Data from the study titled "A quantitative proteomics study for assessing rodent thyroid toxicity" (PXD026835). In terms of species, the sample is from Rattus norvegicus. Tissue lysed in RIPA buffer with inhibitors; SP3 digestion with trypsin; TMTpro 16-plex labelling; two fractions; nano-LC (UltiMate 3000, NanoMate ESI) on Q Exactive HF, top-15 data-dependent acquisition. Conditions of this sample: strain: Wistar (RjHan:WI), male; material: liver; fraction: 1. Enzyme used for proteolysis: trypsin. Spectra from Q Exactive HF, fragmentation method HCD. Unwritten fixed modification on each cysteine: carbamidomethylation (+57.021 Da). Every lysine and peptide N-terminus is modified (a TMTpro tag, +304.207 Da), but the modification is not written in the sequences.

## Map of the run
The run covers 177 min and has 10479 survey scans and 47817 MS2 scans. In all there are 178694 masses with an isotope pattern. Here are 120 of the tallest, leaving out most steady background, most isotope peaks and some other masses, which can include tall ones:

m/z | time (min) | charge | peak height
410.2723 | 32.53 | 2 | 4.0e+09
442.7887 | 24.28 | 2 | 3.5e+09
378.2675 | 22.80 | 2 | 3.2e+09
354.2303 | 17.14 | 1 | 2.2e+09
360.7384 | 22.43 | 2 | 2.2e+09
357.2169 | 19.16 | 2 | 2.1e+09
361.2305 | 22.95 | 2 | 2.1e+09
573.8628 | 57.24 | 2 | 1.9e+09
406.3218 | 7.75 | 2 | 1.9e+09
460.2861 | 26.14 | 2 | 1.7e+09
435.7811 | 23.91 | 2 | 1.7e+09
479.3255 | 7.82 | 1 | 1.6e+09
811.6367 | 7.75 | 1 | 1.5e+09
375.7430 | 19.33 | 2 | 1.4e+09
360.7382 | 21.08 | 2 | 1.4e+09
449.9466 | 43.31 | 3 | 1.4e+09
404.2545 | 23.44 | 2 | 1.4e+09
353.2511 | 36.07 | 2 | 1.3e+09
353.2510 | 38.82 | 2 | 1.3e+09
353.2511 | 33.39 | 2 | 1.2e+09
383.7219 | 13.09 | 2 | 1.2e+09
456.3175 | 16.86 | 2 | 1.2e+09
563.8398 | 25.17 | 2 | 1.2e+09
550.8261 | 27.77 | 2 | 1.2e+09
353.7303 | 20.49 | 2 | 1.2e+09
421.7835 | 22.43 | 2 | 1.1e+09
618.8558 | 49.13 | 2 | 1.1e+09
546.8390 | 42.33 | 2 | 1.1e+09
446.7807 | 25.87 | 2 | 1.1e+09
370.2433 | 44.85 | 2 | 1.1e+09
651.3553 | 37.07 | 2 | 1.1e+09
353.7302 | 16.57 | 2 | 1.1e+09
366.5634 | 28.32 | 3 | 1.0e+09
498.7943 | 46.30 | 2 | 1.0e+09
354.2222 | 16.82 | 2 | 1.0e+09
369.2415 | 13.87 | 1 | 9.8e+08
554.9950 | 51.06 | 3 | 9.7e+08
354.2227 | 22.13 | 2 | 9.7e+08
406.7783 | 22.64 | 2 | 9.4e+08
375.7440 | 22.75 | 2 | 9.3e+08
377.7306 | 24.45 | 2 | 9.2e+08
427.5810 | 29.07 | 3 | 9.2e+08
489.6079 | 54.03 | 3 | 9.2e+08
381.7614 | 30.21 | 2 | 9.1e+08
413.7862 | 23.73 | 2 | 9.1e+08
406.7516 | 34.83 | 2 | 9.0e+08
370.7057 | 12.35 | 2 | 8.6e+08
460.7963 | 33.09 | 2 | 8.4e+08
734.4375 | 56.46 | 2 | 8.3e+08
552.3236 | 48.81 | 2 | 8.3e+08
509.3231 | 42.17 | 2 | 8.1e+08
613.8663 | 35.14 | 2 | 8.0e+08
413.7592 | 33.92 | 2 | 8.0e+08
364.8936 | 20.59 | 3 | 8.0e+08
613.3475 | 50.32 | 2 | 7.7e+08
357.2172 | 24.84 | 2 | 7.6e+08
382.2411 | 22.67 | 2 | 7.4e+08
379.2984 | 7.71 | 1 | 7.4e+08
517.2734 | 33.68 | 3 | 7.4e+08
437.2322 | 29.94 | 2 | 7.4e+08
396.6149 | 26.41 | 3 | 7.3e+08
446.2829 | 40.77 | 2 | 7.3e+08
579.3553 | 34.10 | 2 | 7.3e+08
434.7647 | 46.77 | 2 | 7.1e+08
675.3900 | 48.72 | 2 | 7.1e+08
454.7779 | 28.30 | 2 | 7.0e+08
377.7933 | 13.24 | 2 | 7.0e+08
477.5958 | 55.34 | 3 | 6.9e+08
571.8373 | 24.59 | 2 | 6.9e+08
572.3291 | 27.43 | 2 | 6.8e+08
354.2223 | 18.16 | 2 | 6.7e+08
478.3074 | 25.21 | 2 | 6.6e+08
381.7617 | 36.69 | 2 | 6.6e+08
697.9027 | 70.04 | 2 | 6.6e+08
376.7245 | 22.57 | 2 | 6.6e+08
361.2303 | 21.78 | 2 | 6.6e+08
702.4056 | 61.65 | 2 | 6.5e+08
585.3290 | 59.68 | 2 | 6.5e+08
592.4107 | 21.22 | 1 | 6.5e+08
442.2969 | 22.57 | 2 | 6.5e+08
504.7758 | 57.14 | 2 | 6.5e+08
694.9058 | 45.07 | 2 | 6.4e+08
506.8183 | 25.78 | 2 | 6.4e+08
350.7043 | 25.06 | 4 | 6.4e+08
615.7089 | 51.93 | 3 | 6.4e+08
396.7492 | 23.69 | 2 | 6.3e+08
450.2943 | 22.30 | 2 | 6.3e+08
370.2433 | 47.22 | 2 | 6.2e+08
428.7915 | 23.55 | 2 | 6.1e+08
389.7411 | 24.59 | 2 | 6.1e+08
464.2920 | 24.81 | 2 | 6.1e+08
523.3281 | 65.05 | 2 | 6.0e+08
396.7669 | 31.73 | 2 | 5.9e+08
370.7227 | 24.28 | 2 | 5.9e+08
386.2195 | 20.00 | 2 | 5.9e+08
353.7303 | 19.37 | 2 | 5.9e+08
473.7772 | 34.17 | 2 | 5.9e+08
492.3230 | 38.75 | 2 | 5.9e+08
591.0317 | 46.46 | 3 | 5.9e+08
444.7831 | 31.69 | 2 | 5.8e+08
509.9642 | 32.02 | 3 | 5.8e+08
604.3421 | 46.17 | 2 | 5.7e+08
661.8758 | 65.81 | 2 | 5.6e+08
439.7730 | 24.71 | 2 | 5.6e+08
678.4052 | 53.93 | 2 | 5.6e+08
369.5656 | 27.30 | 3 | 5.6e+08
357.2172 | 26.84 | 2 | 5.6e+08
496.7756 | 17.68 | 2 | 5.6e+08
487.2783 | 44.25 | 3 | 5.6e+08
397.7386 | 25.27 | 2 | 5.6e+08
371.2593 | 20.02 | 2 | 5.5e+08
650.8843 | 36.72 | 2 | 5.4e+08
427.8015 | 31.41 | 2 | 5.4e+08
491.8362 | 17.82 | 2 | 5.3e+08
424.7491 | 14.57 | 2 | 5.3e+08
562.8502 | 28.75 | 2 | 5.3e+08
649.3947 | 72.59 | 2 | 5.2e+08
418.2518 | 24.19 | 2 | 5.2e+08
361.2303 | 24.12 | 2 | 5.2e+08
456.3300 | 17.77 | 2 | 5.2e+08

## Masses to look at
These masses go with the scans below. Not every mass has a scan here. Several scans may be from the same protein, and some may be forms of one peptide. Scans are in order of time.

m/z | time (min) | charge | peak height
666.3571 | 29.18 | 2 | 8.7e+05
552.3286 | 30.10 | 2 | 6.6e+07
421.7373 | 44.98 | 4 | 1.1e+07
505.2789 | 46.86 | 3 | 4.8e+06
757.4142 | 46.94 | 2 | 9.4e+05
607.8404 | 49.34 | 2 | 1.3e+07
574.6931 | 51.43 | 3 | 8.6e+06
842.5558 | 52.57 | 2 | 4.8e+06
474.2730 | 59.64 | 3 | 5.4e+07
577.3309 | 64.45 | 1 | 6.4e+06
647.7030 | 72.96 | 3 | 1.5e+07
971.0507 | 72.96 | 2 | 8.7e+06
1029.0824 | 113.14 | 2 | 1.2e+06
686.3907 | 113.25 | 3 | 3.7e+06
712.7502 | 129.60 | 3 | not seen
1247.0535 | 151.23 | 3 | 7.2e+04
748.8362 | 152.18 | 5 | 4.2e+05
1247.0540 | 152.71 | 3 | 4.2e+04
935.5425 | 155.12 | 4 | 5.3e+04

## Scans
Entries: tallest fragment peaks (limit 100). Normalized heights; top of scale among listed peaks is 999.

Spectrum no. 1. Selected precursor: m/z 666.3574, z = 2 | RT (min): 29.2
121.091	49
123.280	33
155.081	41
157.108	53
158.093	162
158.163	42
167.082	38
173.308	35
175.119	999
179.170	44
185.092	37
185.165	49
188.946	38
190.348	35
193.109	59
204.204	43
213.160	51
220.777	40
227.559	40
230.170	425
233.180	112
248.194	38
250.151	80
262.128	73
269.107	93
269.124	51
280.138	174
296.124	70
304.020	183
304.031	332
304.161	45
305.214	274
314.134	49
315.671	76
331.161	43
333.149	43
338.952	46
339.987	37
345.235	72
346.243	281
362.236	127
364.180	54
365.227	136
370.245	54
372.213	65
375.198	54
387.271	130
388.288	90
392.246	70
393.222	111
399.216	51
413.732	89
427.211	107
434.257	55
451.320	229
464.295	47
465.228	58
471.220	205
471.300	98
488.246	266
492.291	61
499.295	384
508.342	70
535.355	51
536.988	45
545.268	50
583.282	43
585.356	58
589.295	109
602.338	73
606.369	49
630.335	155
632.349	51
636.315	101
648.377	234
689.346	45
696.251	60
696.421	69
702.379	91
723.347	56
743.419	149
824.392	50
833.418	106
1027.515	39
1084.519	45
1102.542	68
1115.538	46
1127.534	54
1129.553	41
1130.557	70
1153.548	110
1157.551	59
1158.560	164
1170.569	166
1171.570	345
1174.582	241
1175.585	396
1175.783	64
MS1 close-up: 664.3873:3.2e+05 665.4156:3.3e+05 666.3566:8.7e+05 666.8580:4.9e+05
Peak identities: 175.119 [y(1)+ +R]; 304.161 [y(2)+ +E]; 488.246 [y(4)+ +PS]; 589.295 [y(5)+ +T]; 702.379 [y(6)+ +L]; 833.418 [y(7)+ +M]; 362.236 [b(1)+ +G]; 499.295 [b(2)+ +H]; 630.335 [b(3)+ +M]; 743.419 [b(4)+ +L]; 372.213 [b(4)++]; 157.108 [y(1)-H2O+]; 158.093 [y(1)-NH3+]; 471.220 [y(4)-NH3+]; 413.732 [b(5)-H2O++]; 471.300 [a(2)+]; 602.338 [a(3)+]; 296.124 [int PSE-H2O]; 314.134 [int PSE]; 305.214 [whole tag]
Suggested sequence: GHMLTPSER - 99%
Source protein: Propionyl-CoA carboxylase alpha chain, mitochondrial (Pcca, P14882)

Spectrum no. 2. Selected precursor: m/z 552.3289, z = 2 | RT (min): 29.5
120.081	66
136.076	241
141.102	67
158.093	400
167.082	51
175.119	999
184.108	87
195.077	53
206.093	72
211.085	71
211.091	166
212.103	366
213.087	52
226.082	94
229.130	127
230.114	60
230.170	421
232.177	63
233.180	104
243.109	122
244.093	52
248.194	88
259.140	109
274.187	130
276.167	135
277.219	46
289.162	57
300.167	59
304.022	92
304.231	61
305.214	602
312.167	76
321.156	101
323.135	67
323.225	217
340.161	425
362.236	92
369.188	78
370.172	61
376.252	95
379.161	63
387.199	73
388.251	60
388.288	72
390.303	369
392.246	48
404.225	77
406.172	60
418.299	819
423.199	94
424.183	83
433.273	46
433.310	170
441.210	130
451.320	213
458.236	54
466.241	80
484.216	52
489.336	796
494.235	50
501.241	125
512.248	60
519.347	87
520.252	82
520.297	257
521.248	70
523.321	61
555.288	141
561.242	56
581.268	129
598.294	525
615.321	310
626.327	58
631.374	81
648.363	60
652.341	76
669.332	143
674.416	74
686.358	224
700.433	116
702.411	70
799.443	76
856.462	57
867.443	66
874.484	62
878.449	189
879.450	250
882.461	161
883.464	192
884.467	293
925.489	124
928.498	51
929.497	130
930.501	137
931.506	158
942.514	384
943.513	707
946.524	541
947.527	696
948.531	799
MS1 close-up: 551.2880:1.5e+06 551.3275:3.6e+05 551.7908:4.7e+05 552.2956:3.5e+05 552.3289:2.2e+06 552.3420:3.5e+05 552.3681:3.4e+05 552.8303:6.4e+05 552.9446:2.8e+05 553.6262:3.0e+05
Peak identities: 175.119 [y(1)+ +R]; 276.167 [y(2)+ +T]; 404.225 [y(3)+ +Q]; 615.321 [y(5)+ +PN]; 686.358 [y(6)+ +A]; 418.299 [b(1)+ +L]; 489.336 [b(2)+ +A]; 700.433 [b(4)+ +PN]; 158.093 [y(1)-NH3+]; 259.140 [y(2)-NH3+]; 387.199 [y(3)-NH3+]; 501.241 [y(4)-NH3+]; 598.294 [y(5)-NH3+]; 669.332 [y(6)-NH3+]; 390.303 [a(1)+]; 340.161 [int PNQ]; 441.210 [int PNQT]; 305.214 [whole tag]
Suggested sequence: LAPNQTR - 55%
Source protein: Protein 4.1 (Epb41, A6ISR5), if the peptide is right

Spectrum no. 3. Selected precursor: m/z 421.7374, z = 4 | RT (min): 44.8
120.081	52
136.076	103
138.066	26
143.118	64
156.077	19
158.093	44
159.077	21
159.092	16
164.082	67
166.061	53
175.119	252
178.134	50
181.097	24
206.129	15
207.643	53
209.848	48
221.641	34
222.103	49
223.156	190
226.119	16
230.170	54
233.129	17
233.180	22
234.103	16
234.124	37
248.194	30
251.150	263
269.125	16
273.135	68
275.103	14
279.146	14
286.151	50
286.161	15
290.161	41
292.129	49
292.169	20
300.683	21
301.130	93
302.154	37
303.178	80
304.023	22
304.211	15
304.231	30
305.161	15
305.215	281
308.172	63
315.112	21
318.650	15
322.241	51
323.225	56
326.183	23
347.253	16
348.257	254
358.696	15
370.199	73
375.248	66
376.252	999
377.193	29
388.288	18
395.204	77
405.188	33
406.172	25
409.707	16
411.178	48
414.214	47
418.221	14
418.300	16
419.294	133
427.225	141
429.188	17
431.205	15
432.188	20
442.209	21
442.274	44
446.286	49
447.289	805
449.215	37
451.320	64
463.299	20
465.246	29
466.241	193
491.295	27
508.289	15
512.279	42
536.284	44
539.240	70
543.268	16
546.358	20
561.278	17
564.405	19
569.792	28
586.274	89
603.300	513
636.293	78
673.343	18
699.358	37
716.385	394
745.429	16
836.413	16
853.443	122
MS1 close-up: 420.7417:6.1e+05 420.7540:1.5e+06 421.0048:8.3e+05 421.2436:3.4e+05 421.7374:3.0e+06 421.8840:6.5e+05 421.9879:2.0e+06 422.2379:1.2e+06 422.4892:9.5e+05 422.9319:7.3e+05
Peak identities: 175.119 [y(1)+ +R]; 303.178 [y(2)+ +Q]; 466.241 [y(3)+ +Y]; 603.300 [y(4)+ +H]; 302.154 [y(4)++]; 716.385 [y(5)+ +L]; 358.696 [y(5)++]; 853.443 [y(6)+ +H]; 427.225 [y(6)++]; 512.279 [y(8)++ +GI]; 569.792 [y(9)++ +N(+0.98)]; 376.252 [b(1)+ +A]; 447.289 [b(2)+ +A]; 546.358 [b(3)+ +V]; 158.093 [y(1)-NH3+]; 286.151 [y(2)-NH3+]; 449.215 [y(3)-NH3+]; 586.274 [y(4)-NH3+]; 699.358 [y(5)-NH3+]; 836.413 [y(6)-NH3+]; 561.278 [y(9)-NH3++]; 348.257 [a(1)+]; 419.294 [a(2)+]; 223.156 [int IH-CO]; 251.150 [int IH]; 273.135 [int HY-CO]; 292.129 [int YQ]; 301.130 [int HY]; 308.172 [int GIH]; 414.214 [int LHY]; 429.188 [int HYQ]; 136.076 [Imm-Y]; 305.215 [whole tag]
Suggested sequence: AAVN(+0.98)GIHLHYQR - 90%
Source protein: Biphenyl hydrolase-like (Serine hydrolase) (Bphl, Q3B8N9)

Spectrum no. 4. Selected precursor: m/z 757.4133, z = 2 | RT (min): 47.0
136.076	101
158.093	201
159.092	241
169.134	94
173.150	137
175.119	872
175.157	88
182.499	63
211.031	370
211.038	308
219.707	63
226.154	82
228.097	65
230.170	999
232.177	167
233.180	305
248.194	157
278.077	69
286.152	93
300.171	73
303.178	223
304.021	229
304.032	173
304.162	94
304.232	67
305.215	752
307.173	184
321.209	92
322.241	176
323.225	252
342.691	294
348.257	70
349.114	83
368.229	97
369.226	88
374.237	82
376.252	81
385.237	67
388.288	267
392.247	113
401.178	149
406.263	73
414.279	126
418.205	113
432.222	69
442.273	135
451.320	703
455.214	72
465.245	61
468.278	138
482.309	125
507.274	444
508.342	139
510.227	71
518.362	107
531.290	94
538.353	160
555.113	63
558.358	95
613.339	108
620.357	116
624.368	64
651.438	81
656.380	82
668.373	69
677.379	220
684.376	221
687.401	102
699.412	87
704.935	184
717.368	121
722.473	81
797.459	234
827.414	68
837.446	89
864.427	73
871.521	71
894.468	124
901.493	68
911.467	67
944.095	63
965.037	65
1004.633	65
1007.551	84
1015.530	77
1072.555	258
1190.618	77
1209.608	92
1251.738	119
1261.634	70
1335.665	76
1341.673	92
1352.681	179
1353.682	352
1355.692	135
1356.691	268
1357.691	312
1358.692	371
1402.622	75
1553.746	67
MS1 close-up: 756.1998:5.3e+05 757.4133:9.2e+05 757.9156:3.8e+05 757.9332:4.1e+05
Peak identities: 175.119 [y(1)+ +R]; 304.162 [y(2)+ +E]; 418.205 [y(3)+ +N]; 531.290 [y(4)+ +L]; 717.368 [y(5)+ +W]; 901.493 [y(7)+ +AL]; 1015.530 [y(8)+ +N]; 1072.555 [y(9)+ +G]; 442.273 [b(1)+ +H]; 613.339 [b(3)+ +GN]; 684.376 [b(4)+ +A]; 797.459 [b(5)+ +L]; 158.093 [y(1)-NH3+]; 286.152 [y(2)-H2O+]; 401.178 [y(3)-NH3+]; 414.279 [a(1)+]; 656.380 [a(4)+]; 159.092 [Imm-W]; 305.215 [whole tag]
Suggested sequence: HGNALWLNER - 99%
Source protein: Propionyl-CoA carboxylase alpha chain, mitochondrial (Pcca, P14882)

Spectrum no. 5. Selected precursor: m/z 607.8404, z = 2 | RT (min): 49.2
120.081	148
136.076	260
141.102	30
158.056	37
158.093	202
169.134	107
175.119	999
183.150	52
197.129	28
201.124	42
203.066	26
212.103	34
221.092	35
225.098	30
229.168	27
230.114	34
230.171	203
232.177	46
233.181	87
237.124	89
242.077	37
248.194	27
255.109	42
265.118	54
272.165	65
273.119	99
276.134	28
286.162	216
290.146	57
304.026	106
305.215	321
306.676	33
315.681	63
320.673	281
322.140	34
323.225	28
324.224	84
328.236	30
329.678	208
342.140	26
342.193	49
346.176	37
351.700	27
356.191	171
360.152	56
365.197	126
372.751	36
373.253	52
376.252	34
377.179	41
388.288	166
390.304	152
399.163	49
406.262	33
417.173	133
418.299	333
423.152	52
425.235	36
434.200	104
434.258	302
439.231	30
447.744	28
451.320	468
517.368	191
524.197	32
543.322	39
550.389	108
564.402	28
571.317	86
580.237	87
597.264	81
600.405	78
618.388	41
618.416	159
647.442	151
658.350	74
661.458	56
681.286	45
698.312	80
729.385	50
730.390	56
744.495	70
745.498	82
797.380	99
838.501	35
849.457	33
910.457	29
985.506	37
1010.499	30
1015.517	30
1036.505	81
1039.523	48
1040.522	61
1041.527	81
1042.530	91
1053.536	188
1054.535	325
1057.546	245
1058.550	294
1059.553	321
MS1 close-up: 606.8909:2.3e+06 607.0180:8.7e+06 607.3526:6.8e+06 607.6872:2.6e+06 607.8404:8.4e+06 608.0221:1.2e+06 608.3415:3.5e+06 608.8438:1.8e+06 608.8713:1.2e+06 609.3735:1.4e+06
Peak identities: 175.119 [y(1)+ +R]; 290.146 [y(2)+ +D]; 377.179 [y(3)+ +S]; 434.200 [y(4)+ +G]; 597.264 [y(5)+ +Y]; 698.312 [y(6)+ +T]; 797.380 [y(7)+ +V]; 418.299 [b(1)+ +L]; 517.368 [b(2)+ +V]; 618.416 [b(3)+ +T]; 838.501 [b(5)+ +YG]; 158.093 [y(1)-NH3+]; 273.119 [y(2)-NH3+]; 360.152 [y(3)-NH3+]; 417.173 [y(4)-NH3+]; 580.237 [y(5)-NH3+]; 681.286 [y(6)-NH3+]; 600.405 [b(3)-H2O+]; 390.304 [a(1)+]; 322.140 [int TYG]; 423.152 [int YGSD]; 136.076 [Imm-Y]; 305.215 [whole tag]
Suggested sequence: LVTYGSDR - 99%
Source protein: Propionyl-CoA carboxylase alpha chain, mitochondrial (Pcca, P14882)
Another precursor seems to contribute: EHSAFQAPPVK (3+), giving 451.320 [y(1)+]; 550.389 [y(2)+]; 571.317 [b(2)+]; 647.442 [y(3)+]; 658.350 [b(3)+]; 729.385 [b(4)+]; 744.495 [y(4)+]

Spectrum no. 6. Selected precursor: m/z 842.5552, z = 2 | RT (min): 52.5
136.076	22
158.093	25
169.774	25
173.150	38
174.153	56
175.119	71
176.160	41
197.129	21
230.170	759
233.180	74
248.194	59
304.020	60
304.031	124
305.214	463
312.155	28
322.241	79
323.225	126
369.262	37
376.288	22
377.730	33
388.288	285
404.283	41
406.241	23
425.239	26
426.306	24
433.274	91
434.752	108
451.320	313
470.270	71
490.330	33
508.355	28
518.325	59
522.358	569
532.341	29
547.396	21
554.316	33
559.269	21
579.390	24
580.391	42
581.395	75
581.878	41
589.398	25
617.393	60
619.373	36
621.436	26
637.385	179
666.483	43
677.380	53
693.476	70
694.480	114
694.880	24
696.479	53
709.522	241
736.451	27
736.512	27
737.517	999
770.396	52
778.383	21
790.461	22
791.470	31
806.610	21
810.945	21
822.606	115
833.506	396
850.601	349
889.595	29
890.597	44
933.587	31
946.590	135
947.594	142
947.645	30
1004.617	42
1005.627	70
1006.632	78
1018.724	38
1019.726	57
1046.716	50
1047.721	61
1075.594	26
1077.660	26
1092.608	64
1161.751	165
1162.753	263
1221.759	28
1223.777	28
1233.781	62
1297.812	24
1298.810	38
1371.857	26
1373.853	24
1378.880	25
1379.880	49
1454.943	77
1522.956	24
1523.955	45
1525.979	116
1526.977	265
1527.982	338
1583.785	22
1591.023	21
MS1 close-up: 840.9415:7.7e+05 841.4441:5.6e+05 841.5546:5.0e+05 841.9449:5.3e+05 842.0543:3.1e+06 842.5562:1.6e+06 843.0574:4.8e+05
Peak identities: 451.320 [y(1)+ +K]; 522.358 [y(2)+ +A]; 637.385 [y(3)+ +D]; 736.451 [y(4)+ +V]; 833.506 [y(5)+ +P]; 946.590 [y(6)+ +L]; 737.517 [b(1)+ +K]; 850.601 [b(2)+ +L]; 1046.716 [b(4)+ +PV]; 1161.751 [b(5)+ +D]; 619.373 [y(3)-H2O+]; 709.522 [a(1)+]; 822.606 [a(2)+]; 1018.724 [a(4)+]; 312.155 [int PVD]; 425.239 [int LPVD]; 305.214 [whole tag]; 947.594 [y(6)+ M+1]; 1019.726 [a(4)+ M+1]; 1047.721 [b(4)+ M+1]; 1162.753 [b(5)+ M+1]
Suggested sequence: KLPVDAK at M+1 - 99%
Source protein: Glutathione S-transferase alpha-1 (Gsta1, P00502)

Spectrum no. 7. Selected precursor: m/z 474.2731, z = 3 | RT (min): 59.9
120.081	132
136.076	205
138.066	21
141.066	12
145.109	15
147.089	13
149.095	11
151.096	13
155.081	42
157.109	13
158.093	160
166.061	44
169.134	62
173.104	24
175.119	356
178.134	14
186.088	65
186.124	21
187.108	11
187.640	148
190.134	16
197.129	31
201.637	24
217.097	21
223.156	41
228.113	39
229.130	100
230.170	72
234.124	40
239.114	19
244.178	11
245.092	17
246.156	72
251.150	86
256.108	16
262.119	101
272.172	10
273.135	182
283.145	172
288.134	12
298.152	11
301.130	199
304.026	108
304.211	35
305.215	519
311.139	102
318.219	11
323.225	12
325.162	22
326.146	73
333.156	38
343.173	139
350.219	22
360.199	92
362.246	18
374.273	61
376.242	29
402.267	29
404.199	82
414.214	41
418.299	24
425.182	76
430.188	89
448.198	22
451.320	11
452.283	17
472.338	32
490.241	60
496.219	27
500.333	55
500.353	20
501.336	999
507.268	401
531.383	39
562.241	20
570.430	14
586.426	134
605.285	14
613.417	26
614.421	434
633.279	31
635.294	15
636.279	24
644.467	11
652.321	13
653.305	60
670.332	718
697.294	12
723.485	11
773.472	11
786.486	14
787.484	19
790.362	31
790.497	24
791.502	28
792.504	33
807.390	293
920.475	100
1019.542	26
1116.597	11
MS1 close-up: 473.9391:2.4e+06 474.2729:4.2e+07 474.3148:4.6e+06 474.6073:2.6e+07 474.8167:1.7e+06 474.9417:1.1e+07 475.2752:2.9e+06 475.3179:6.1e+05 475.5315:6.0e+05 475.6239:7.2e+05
Peak identities: 175.119 [y(1)+ +R]; 246.156 [y(2)+ +A]; 360.199 [y(3)+ +N]; 507.268 [y(4)+ +F]; 670.332 [y(5)+ +Y]; 807.390 [y(6)+ +H]; 404.199 [y(6)++]; 920.475 [y(7)+ +L]; 1019.542 [y(8)+ +V]; 402.267 [b(1)+ +P]; 501.336 [b(2)+ +V]; 614.421 [b(3)+ +L]; 376.242 [b(4)++ +H]; 157.109 [y(1)-H2O+]; 158.093 [y(1)-NH3+]; 229.130 [y(2)-NH3+]; 343.173 [y(3)-NH3+]; 490.241 [y(4)-NH3+]; 653.305 [y(5)-NH3+]; 790.362 [y(6)-NH3+]; 374.273 [a(1)+]; 586.426 [a(3)+]; 186.088 [int NA]; 223.156 [int LH-CO]; 234.124 [int FN-CO]; 251.150 [int LH]; 262.119 [int FN]; 273.135 [int HY-CO]; 283.145 [int YF-CO]; 301.130 [int HY]; 311.139 [int YF]; 333.156 [int FNA]; 350.219 [int VLH]; 414.214 [int LHY]; 425.182 [int YFN]; 448.198 [int HYF]; 496.219 [int YFNA]; 562.241 [int HYFN]; 120.081 [Imm-F]; 136.076 [Imm-Y]; 305.215 [whole tag]
Suggested sequence: PVLHYFNAR - 99%
Source protein: Glutathione S-transferase alpha-1 (Gsta1, P00502) (or a close relative)

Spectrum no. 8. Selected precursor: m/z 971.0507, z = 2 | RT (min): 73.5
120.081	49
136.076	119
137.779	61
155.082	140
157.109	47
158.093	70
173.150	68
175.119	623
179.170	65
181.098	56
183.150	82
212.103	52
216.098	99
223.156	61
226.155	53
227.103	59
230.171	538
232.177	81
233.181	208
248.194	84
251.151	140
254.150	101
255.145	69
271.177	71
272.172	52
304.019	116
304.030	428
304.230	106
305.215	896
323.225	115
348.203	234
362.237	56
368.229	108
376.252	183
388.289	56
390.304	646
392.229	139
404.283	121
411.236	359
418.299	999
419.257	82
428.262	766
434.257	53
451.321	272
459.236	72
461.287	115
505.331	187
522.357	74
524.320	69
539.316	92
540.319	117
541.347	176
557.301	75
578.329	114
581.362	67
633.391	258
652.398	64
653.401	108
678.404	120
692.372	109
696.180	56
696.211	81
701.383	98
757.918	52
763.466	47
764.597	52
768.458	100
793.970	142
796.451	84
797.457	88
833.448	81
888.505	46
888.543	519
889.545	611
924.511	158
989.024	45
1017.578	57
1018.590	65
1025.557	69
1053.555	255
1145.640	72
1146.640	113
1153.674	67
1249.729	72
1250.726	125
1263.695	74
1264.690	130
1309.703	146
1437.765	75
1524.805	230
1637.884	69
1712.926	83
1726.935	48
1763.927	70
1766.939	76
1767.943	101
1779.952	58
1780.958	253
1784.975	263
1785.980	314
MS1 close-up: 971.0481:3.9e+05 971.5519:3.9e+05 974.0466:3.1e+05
Peak identities: 175.119 [y(1)+ +R]; 428.262 [y(4)+ +PGV]; 541.347 [y(5)+ +L]; 678.404 [y(6)+ +H]; 888.543 [y(8)+ +PI]; 1017.578 [y(9)+ +E]; 1145.640 [y(10)+ +Q]; 418.299 [b(1)+ +L]; 505.331 [b(2)+ +S]; 633.391 [b(3)+ +Q]; 796.451 [b(4)+ +Y]; 924.511 [b(5)+ +Q]; 1053.555 [b(6)+ +E]; 1263.695 [b(8)+ +PI]; 157.109 [y(1)-H2O+]; 158.093 [y(1)-NH3+]; 411.236 [y(4)-NH3+]; 524.320 [y(5)-NH3+]; 692.372 [b(9)-NH3++]; 390.304 [a(1)+]; 768.458 [a(4)+]; 1025.557 [a(6)+]; 254.150 [int PGV]; 348.203 [int PIH]; 461.287 [int PIHL]; 136.076 [Imm-Y]; 305.215 [whole tag]; 1018.590 [y(9)+ M+1]
Suggested sequence: LSQYQEPIHLPGVR - 99%
Source protein: Propionyl-CoA carboxylase alpha chain, mitochondrial (Pcca, P14882)

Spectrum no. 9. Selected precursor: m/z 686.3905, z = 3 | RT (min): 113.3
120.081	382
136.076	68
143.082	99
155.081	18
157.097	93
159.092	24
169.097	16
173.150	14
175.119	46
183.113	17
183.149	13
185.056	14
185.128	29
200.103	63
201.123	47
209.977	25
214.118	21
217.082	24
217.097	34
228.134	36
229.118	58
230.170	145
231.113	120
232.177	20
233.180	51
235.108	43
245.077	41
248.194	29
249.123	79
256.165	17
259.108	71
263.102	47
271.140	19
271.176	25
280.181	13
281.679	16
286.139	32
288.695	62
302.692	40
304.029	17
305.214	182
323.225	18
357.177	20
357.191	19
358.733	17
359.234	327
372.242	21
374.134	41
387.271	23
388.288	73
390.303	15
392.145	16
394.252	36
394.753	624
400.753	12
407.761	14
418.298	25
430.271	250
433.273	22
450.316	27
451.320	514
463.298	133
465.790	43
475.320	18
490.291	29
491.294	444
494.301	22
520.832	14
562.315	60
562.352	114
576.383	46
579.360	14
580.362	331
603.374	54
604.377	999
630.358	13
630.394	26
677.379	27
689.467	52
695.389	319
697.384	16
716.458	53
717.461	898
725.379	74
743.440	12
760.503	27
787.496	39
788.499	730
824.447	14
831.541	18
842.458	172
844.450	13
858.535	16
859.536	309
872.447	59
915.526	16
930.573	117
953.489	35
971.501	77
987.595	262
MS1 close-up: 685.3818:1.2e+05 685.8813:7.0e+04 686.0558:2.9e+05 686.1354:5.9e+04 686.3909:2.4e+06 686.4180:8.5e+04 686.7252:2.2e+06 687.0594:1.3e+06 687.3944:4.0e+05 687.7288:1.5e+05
Peak identities: 451.320 [y(1)+ +K]; 580.362 [y(2)+ +E]; 695.389 [y(3)+ +D]; 842.458 [y(4)+ +F]; 971.501 [y(5)+ +E]; 491.294 [b(1)+ +W]; 604.377 [b(2)+ +L]; 717.461 [b(3)+ +L]; 788.499 [b(4)+ +A]; 859.536 [b(5)+ +A]; 930.573 [b(6)+ +A]; 987.595 [b(7)+ +G]; 562.352 [y(2)-H2O+]; 281.679 [y(2)-H2O++]; 677.379 [y(3)-H2O+]; 824.447 [y(4)-H2O+]; 953.489 [y(5)-H2O+]; 463.298 [a(1)+]; 576.383 [a(2)+]; 689.467 [a(3)+]; 760.503 [a(4)+]; 831.541 [a(5)+]; 143.082 [int AA]; 157.097 [int GV]; 185.128 [int LA]; 200.103 [int AAG]; 201.123 [int VE-CO]; 214.118 [int AAA]; 217.082 [int DE-CO]; 228.134 [int AGV]; 229.118 [int VE]; 235.108 [int FD-CO]; 245.077 [int DE]; 256.165 [int LAA]; 263.102 [int FD]; 271.140 [int AAAG]; 286.139 [int GVE]; 357.177 [int AGVE]; 374.134 [int EFD-H2O]; 392.145 [int EFD]; 120.081 [Imm-F]; 159.092 [Imm-W]; 305.214 [whole tag]
Suggested sequence: WLLAAAGVEFDEK - 99%
Source protein: Glutathione S-transferase alpha-1 (Gsta1, P00502)

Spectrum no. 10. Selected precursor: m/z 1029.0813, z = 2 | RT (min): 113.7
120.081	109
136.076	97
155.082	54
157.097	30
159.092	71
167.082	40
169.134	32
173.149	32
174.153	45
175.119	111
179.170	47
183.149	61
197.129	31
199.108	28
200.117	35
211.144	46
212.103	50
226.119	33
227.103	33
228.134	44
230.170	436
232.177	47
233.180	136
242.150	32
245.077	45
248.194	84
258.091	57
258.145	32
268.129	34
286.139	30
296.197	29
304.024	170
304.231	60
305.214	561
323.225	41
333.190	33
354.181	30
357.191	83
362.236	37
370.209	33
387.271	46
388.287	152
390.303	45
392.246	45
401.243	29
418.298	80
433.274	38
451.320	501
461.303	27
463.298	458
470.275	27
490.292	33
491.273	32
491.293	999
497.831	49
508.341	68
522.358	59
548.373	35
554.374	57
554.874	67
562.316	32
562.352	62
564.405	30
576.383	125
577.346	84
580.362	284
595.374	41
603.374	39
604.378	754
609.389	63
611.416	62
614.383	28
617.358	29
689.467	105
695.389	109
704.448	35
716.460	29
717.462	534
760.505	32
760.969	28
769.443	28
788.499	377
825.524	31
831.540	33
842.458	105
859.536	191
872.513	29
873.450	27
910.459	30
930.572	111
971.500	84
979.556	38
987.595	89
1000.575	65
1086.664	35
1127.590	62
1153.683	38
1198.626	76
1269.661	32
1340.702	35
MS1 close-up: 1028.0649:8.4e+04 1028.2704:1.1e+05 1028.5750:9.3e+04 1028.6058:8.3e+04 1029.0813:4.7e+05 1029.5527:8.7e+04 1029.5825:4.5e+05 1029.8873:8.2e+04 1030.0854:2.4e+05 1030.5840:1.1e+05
The same neutral mass as scan 9, at another charge and at about the same time. Shared peaks include that scan's b(5)+, b(6)+, b(7)+, y(1)+, y(2)+, y(3)+, y(4)+ and y(5)+.
Peak identities: 451.320 [y(1)+ +K]; 580.362 [y(2)+ +E]; 695.389 [y(3)+ +D]; 842.458 [y(4)+ +F]; 971.500 [y(5)+ +E]; 1127.590 [y(7)+ +GV]; 1198.626 [y(8)+ +A]; 1269.661 [y(9)+ +A]; 1340.702 [y(10)+ +A]; 491.293 [b(1)+ +W]; 604.378 [b(2)+ +L]; 717.462 [b(3)+ +L]; 788.499 [b(4)+ +A]; 859.536 [b(5)+ +A]; 930.572 [b(6)+ +A]; 987.595 [b(7)+ +G]; 1086.664 [b(8)+ +V]; 562.352 [y(2)-H2O+]; 463.298 [a(1)+]; 576.383 [a(2)+]; 689.467 [a(3)+]; 760.505 [a(4)+]; 831.540 [a(5)+]; 157.097 [int GV]; 228.134 [int AGV]; 245.077 [int DE]; 268.129 [int GVE-H2O]; 286.139 [int GVE]; 120.081 [Imm-F]; 159.092 [Imm-W]; 305.214 [whole tag]
Suggested sequence: WLLAAAGVEFDEK - 99%
Source protein: Glutathione S-transferase alpha-1 (Gsta1, P00502)

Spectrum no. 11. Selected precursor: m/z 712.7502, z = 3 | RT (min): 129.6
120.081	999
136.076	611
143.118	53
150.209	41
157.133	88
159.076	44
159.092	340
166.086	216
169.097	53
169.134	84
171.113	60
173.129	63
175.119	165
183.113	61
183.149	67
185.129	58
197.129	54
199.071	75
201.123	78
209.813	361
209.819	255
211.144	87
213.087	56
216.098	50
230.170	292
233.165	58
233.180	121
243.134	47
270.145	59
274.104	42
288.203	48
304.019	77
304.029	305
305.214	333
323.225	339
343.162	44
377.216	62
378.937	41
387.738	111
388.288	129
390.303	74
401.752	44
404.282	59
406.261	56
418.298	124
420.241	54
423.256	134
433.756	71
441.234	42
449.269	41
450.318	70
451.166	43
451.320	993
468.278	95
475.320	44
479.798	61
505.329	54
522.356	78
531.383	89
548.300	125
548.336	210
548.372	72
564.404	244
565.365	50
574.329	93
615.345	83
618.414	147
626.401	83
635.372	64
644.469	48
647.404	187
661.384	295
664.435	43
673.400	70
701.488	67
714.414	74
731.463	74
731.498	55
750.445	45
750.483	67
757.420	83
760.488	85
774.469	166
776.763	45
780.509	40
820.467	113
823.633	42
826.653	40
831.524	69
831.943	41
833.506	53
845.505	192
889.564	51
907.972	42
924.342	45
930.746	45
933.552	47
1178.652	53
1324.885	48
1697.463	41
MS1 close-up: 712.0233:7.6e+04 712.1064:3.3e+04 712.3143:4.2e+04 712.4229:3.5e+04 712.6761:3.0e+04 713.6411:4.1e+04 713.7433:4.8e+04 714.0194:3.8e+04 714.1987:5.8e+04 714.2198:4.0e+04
Peak identities: 175.119 [y(1)+ +R]; 288.203 [y(2)+ +L]; 574.329 [y(5)+ +ASQ]; 673.400 [y(6)+ +V]; 820.467 [y(7)+ +F]; 933.552 [y(8)+ +L]; 1178.652 [y(11)+ +ASS]; 420.241 [b(1)+ +D]; 548.300 [b(2)+ +Q]; 661.384 [b(3)+ +L]; 774.469 [b(4)+ +L]; 845.505 [b(5)+ +A]; 120.081 [Imm-F]; 305.214 [whole tag]
Suggested sequence: DQLLAIASSLFVASQLR - 99%
Source protein: Propionyl-CoA carboxylase alpha chain, mitochondrial (Pcca, P14882)

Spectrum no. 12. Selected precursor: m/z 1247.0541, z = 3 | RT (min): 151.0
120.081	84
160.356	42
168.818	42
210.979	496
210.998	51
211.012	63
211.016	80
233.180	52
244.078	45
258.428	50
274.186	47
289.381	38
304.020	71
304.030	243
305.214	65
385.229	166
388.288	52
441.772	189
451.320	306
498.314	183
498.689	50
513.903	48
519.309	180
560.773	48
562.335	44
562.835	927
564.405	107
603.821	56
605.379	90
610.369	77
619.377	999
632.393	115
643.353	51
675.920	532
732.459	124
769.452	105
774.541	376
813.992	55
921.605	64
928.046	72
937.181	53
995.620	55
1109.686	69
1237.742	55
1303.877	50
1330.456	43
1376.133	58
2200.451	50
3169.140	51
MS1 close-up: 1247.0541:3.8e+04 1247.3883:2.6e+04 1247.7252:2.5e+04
Peak identities: 451.320 [y(1)+ +K]; 564.405 [y(2)+ +L]; 774.541 [y(4)+ +PL]; 921.605 [y(5)+ +F]; 1109.686 [y(7)+ +TS]; 519.309 [b(2)+ +VD]; 632.393 [b(3)+ +I]; 769.452 [b(4)+ +H]; 385.229 [b(4)++]; 441.772 [b(5)++ +L]; 995.620 [b(6)+ +L]; 498.314 [b(6)++]; 562.835 [b(7)++ +E]; 1237.742 [b(8)+ +L]; 619.377 [b(8)++]; 675.920 [b(9)++ +L]; 732.459 [b(10)++ +L]; 813.992 [b(11)++ +Y]; 928.046 [b(13)++ +VE]; 610.369 [b(8)-H2O++]; 120.081 [Imm-F]; 305.214 [whole tag]
Suggested sequence: VDIHLLELLLYVEEFDASLLTSFPLLK - 99%
Source protein: Glutathione S-transferase alpha-1 (Gsta1, P00502) (or a close relative)

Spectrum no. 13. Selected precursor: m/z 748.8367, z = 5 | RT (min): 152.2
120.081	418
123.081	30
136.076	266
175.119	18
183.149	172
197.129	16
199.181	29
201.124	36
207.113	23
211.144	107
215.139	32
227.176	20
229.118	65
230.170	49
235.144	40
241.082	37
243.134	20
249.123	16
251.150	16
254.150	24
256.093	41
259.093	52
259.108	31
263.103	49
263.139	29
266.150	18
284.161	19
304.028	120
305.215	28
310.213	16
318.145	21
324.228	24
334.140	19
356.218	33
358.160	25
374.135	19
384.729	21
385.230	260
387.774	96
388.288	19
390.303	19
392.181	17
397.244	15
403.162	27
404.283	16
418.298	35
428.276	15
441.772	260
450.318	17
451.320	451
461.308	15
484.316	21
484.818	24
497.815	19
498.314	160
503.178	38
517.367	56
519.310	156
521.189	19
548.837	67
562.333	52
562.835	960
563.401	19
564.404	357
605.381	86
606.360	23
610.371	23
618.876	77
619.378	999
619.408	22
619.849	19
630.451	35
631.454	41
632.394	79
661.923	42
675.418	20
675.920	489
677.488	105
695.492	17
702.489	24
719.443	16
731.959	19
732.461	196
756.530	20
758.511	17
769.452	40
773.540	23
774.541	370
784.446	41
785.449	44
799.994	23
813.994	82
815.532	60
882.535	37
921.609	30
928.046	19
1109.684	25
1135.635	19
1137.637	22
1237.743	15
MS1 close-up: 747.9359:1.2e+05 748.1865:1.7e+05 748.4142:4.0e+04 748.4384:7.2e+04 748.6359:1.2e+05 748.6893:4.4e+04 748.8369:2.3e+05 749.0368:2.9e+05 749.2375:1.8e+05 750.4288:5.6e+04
Peak identities: 451.320 [y(1)+ +K]; 564.404 [y(2)+ +L]; 677.488 [y(3)+ +L]; 774.541 [y(4)+ +P]; 387.774 [y(4)++]; 921.609 [y(5)+ +F]; 461.308 [y(5)++]; 1109.684 [y(7)+ +TS]; 404.283 [b(1)+ +V]; 519.310 [b(2)+ +D]; 632.394 [b(3)+ +I]; 769.452 [b(4)+ +H]; 385.230 [b(4)++]; 882.535 [b(5)+ +L]; 441.772 [b(5)++]; 498.314 [b(6)++ +L]; 562.835 [b(7)++ +E]; 1237.743 [b(8)+ +L]; 619.378 [b(8)++]; 675.920 [b(9)++ +L]; 732.461 [b(10)++ +L]; 813.994 [b(11)++ +Y]; 928.046 [b(13)++ +VE]; 756.530 [y(4)-H2O+]; 610.371 [b(8)-H2O++]; 183.149 [int PL-CO]; 197.129 [int LT-H2O]; 199.181 [int LL-CO]; 201.124 [int SL]; 211.144 [int PL]; 215.139 [int LT]; 227.176 [int LL]; 229.118 [int DI]; 235.144 [int YV-CO]; 241.082 [int EE-H2O]; 243.134 [int LE]; 251.150 [int IH]; 259.093 [int EE]; 263.103 [int FD]; 263.139 [int YV]; 324.228 [int PLL]; 334.140 [int FDA]; 356.218 [int LLE]; 358.160 [int VEE]; 392.181 [int YVE]; 521.189 [int EEFD]; 120.081 [Imm-F]; 136.076 [Imm-Y]; 305.215 [whole tag]
Suggested sequence: VDIHLLELLLYVEEFDASLLTSFPLLK at M+1 - 99%
Source protein: Glutathione S-transferase alpha-1 (Gsta1, P00502) (or a close relative)

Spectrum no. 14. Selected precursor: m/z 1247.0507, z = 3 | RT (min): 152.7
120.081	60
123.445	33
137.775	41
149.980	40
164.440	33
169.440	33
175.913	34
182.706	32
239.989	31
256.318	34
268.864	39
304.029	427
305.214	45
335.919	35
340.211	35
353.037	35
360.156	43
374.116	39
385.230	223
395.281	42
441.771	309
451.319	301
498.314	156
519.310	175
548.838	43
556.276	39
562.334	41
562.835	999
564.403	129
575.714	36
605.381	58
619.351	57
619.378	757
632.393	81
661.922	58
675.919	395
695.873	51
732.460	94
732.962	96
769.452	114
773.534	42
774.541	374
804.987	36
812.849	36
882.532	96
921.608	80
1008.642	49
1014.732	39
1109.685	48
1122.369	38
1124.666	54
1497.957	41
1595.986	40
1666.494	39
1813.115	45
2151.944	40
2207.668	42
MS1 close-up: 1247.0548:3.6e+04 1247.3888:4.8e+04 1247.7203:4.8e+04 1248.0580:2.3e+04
Same precursor as scan 12, but 2 min later. Shared peaks include that scan's b(8)++, b(9)++, b(10)++, y(1)+, y(2)+, y(4)+, y(5)+ and y(7)+.
Peak identities: 451.319 [y(1)+ +K]; 564.403 [y(2)+ +L]; 774.541 [y(4)+ +PL]; 921.608 [y(5)+ +F]; 1008.642 [y(6)+ +S]; 1109.685 [y(7)+ +T]; 804.987 [y(12)++]; 519.310 [b(2)+ +VD]; 632.393 [b(3)+ +I]; 769.452 [b(4)+ +H]; 385.230 [b(4)++]; 882.532 [b(5)+ +L]; 441.771 [b(5)++]; 498.314 [b(6)++ +L]; 1124.666 [b(7)+ +E]; 562.835 [b(7)++]; 619.378 [b(8)++ +L]; 675.919 [b(9)++ +L]; 732.460 [b(10)++ +L]; 120.081 [Imm-F]; 305.214 [whole tag]; 732.962 [b(10)++ M+1]
Suggested sequence: VDIHLLELLLYVEEFDASLLTSFPLLK - 99%
Source protein: Glutathione S-transferase alpha-1 (Gsta1, P00502) (or a close relative)

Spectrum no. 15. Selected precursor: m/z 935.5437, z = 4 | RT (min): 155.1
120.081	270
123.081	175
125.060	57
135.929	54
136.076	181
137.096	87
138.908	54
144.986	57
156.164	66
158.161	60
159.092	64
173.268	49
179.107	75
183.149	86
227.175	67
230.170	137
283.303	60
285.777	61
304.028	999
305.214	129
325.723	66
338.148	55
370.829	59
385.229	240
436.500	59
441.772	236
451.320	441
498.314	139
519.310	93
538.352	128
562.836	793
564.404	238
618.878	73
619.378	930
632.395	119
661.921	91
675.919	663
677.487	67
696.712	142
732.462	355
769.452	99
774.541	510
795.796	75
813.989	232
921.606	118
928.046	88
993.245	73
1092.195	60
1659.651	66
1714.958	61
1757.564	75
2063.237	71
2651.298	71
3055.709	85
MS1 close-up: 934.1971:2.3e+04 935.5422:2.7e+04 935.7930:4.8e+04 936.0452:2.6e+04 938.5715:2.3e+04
Same neutral mass as scan 12, in a different charge state, but 4 min later. Shared peaks include that scan's b(9)++, b(10)++, b(11)++, b(13)++, y(1)+, y(2)+, y(4)+ and y(5)+.
Peak identities: 451.320 [y(1)+ +K]; 564.404 [y(2)+ +L]; 677.487 [y(3)+ +L]; 774.541 [y(4)+ +P]; 921.606 [y(5)+ +F]; 519.310 [b(2)+ +VD]; 632.395 [b(3)+ +I]; 769.452 [b(4)+ +H]; 385.229 [b(4)++]; 441.772 [b(5)++ +L]; 498.314 [b(6)++ +L]; 562.836 [b(7)++ +E]; 619.378 [b(8)++ +L]; 675.919 [b(9)++ +L]; 732.462 [b(10)++ +L]; 813.989 [b(11)++ +Y]; 928.046 [b(13)++ +VE]; 227.175 [int LL]; 120.081 [Imm-F]; 136.076 [Imm-Y]; 305.214 [whole tag]
Suggested sequence: VDIHLLELLLYVEEFDASLLTSFPLLK - 99%
Source protein: Glutathione S-transferase alpha-1 (Gsta1, P00502) (or a close relative)

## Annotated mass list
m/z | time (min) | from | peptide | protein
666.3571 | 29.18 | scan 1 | GHMLTPSER | Pcca
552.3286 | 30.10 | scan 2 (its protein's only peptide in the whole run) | LAPNQTR (uncertain) | Epb41, if the peptide is right (rests on one peptide)
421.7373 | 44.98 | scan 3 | AAVN(+0.98)GIHLHYQR | Bphl
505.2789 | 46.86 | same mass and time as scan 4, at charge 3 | HGNALWLNER | Pcca
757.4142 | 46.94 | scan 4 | HGNALWLNER | Pcca
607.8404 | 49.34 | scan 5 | LVTYGSDR | Pcca
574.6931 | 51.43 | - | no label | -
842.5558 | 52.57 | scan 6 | KLPVDAK at M+1 | Gsta1
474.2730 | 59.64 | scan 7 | PVLHYFNAR | Gsta1 (or a close relative)
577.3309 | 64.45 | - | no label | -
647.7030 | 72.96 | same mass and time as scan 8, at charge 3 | LSQYQEPIHLPGVR | Pcca
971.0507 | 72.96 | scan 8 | LSQYQEPIHLPGVR | Pcca
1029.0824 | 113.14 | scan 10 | WLLAAAGVEFDEK | Gsta1
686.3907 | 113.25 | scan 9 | WLLAAAGVEFDEK | Gsta1
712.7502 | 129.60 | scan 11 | DQLLAIASSLFVASQLR | Pcca
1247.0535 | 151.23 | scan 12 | VDIHLLELLLYVEEFDASLLTSFPLLK | Gsta1 (or a close relative)
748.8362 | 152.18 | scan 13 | VDIHLLELLLYVEEFDASLLTSFPLLK at M+1 | Gsta1 (or a close relative)
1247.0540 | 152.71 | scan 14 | VDIHLLELLLYVEEFDASLLTSFPLLK | Gsta1 (or a close relative)
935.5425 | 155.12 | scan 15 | VDIHLLELLLYVEEFDASLLTSFPLLK | Gsta1 (or a close relative)

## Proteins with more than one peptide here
- Scans 1, 4, 5, 8 and 11: 5 peptides of Propionyl-CoA carboxylase alpha chain, mitochondrial (Pcca, P14882). These scans cover residues 288-297, 426-439, 461-468 and 523-548 of its 737 residues.
- Scans 6, 7, 9, 10, 12, 13, 14 and 15: 4 peptides of Glutathione S-transferase alpha-1 (Gsta1, P00502). These scans cover residues 5-13, 21-33, 156-182 and 205-211 of its 222 residues. 2 of the peptides could also come from a close relative.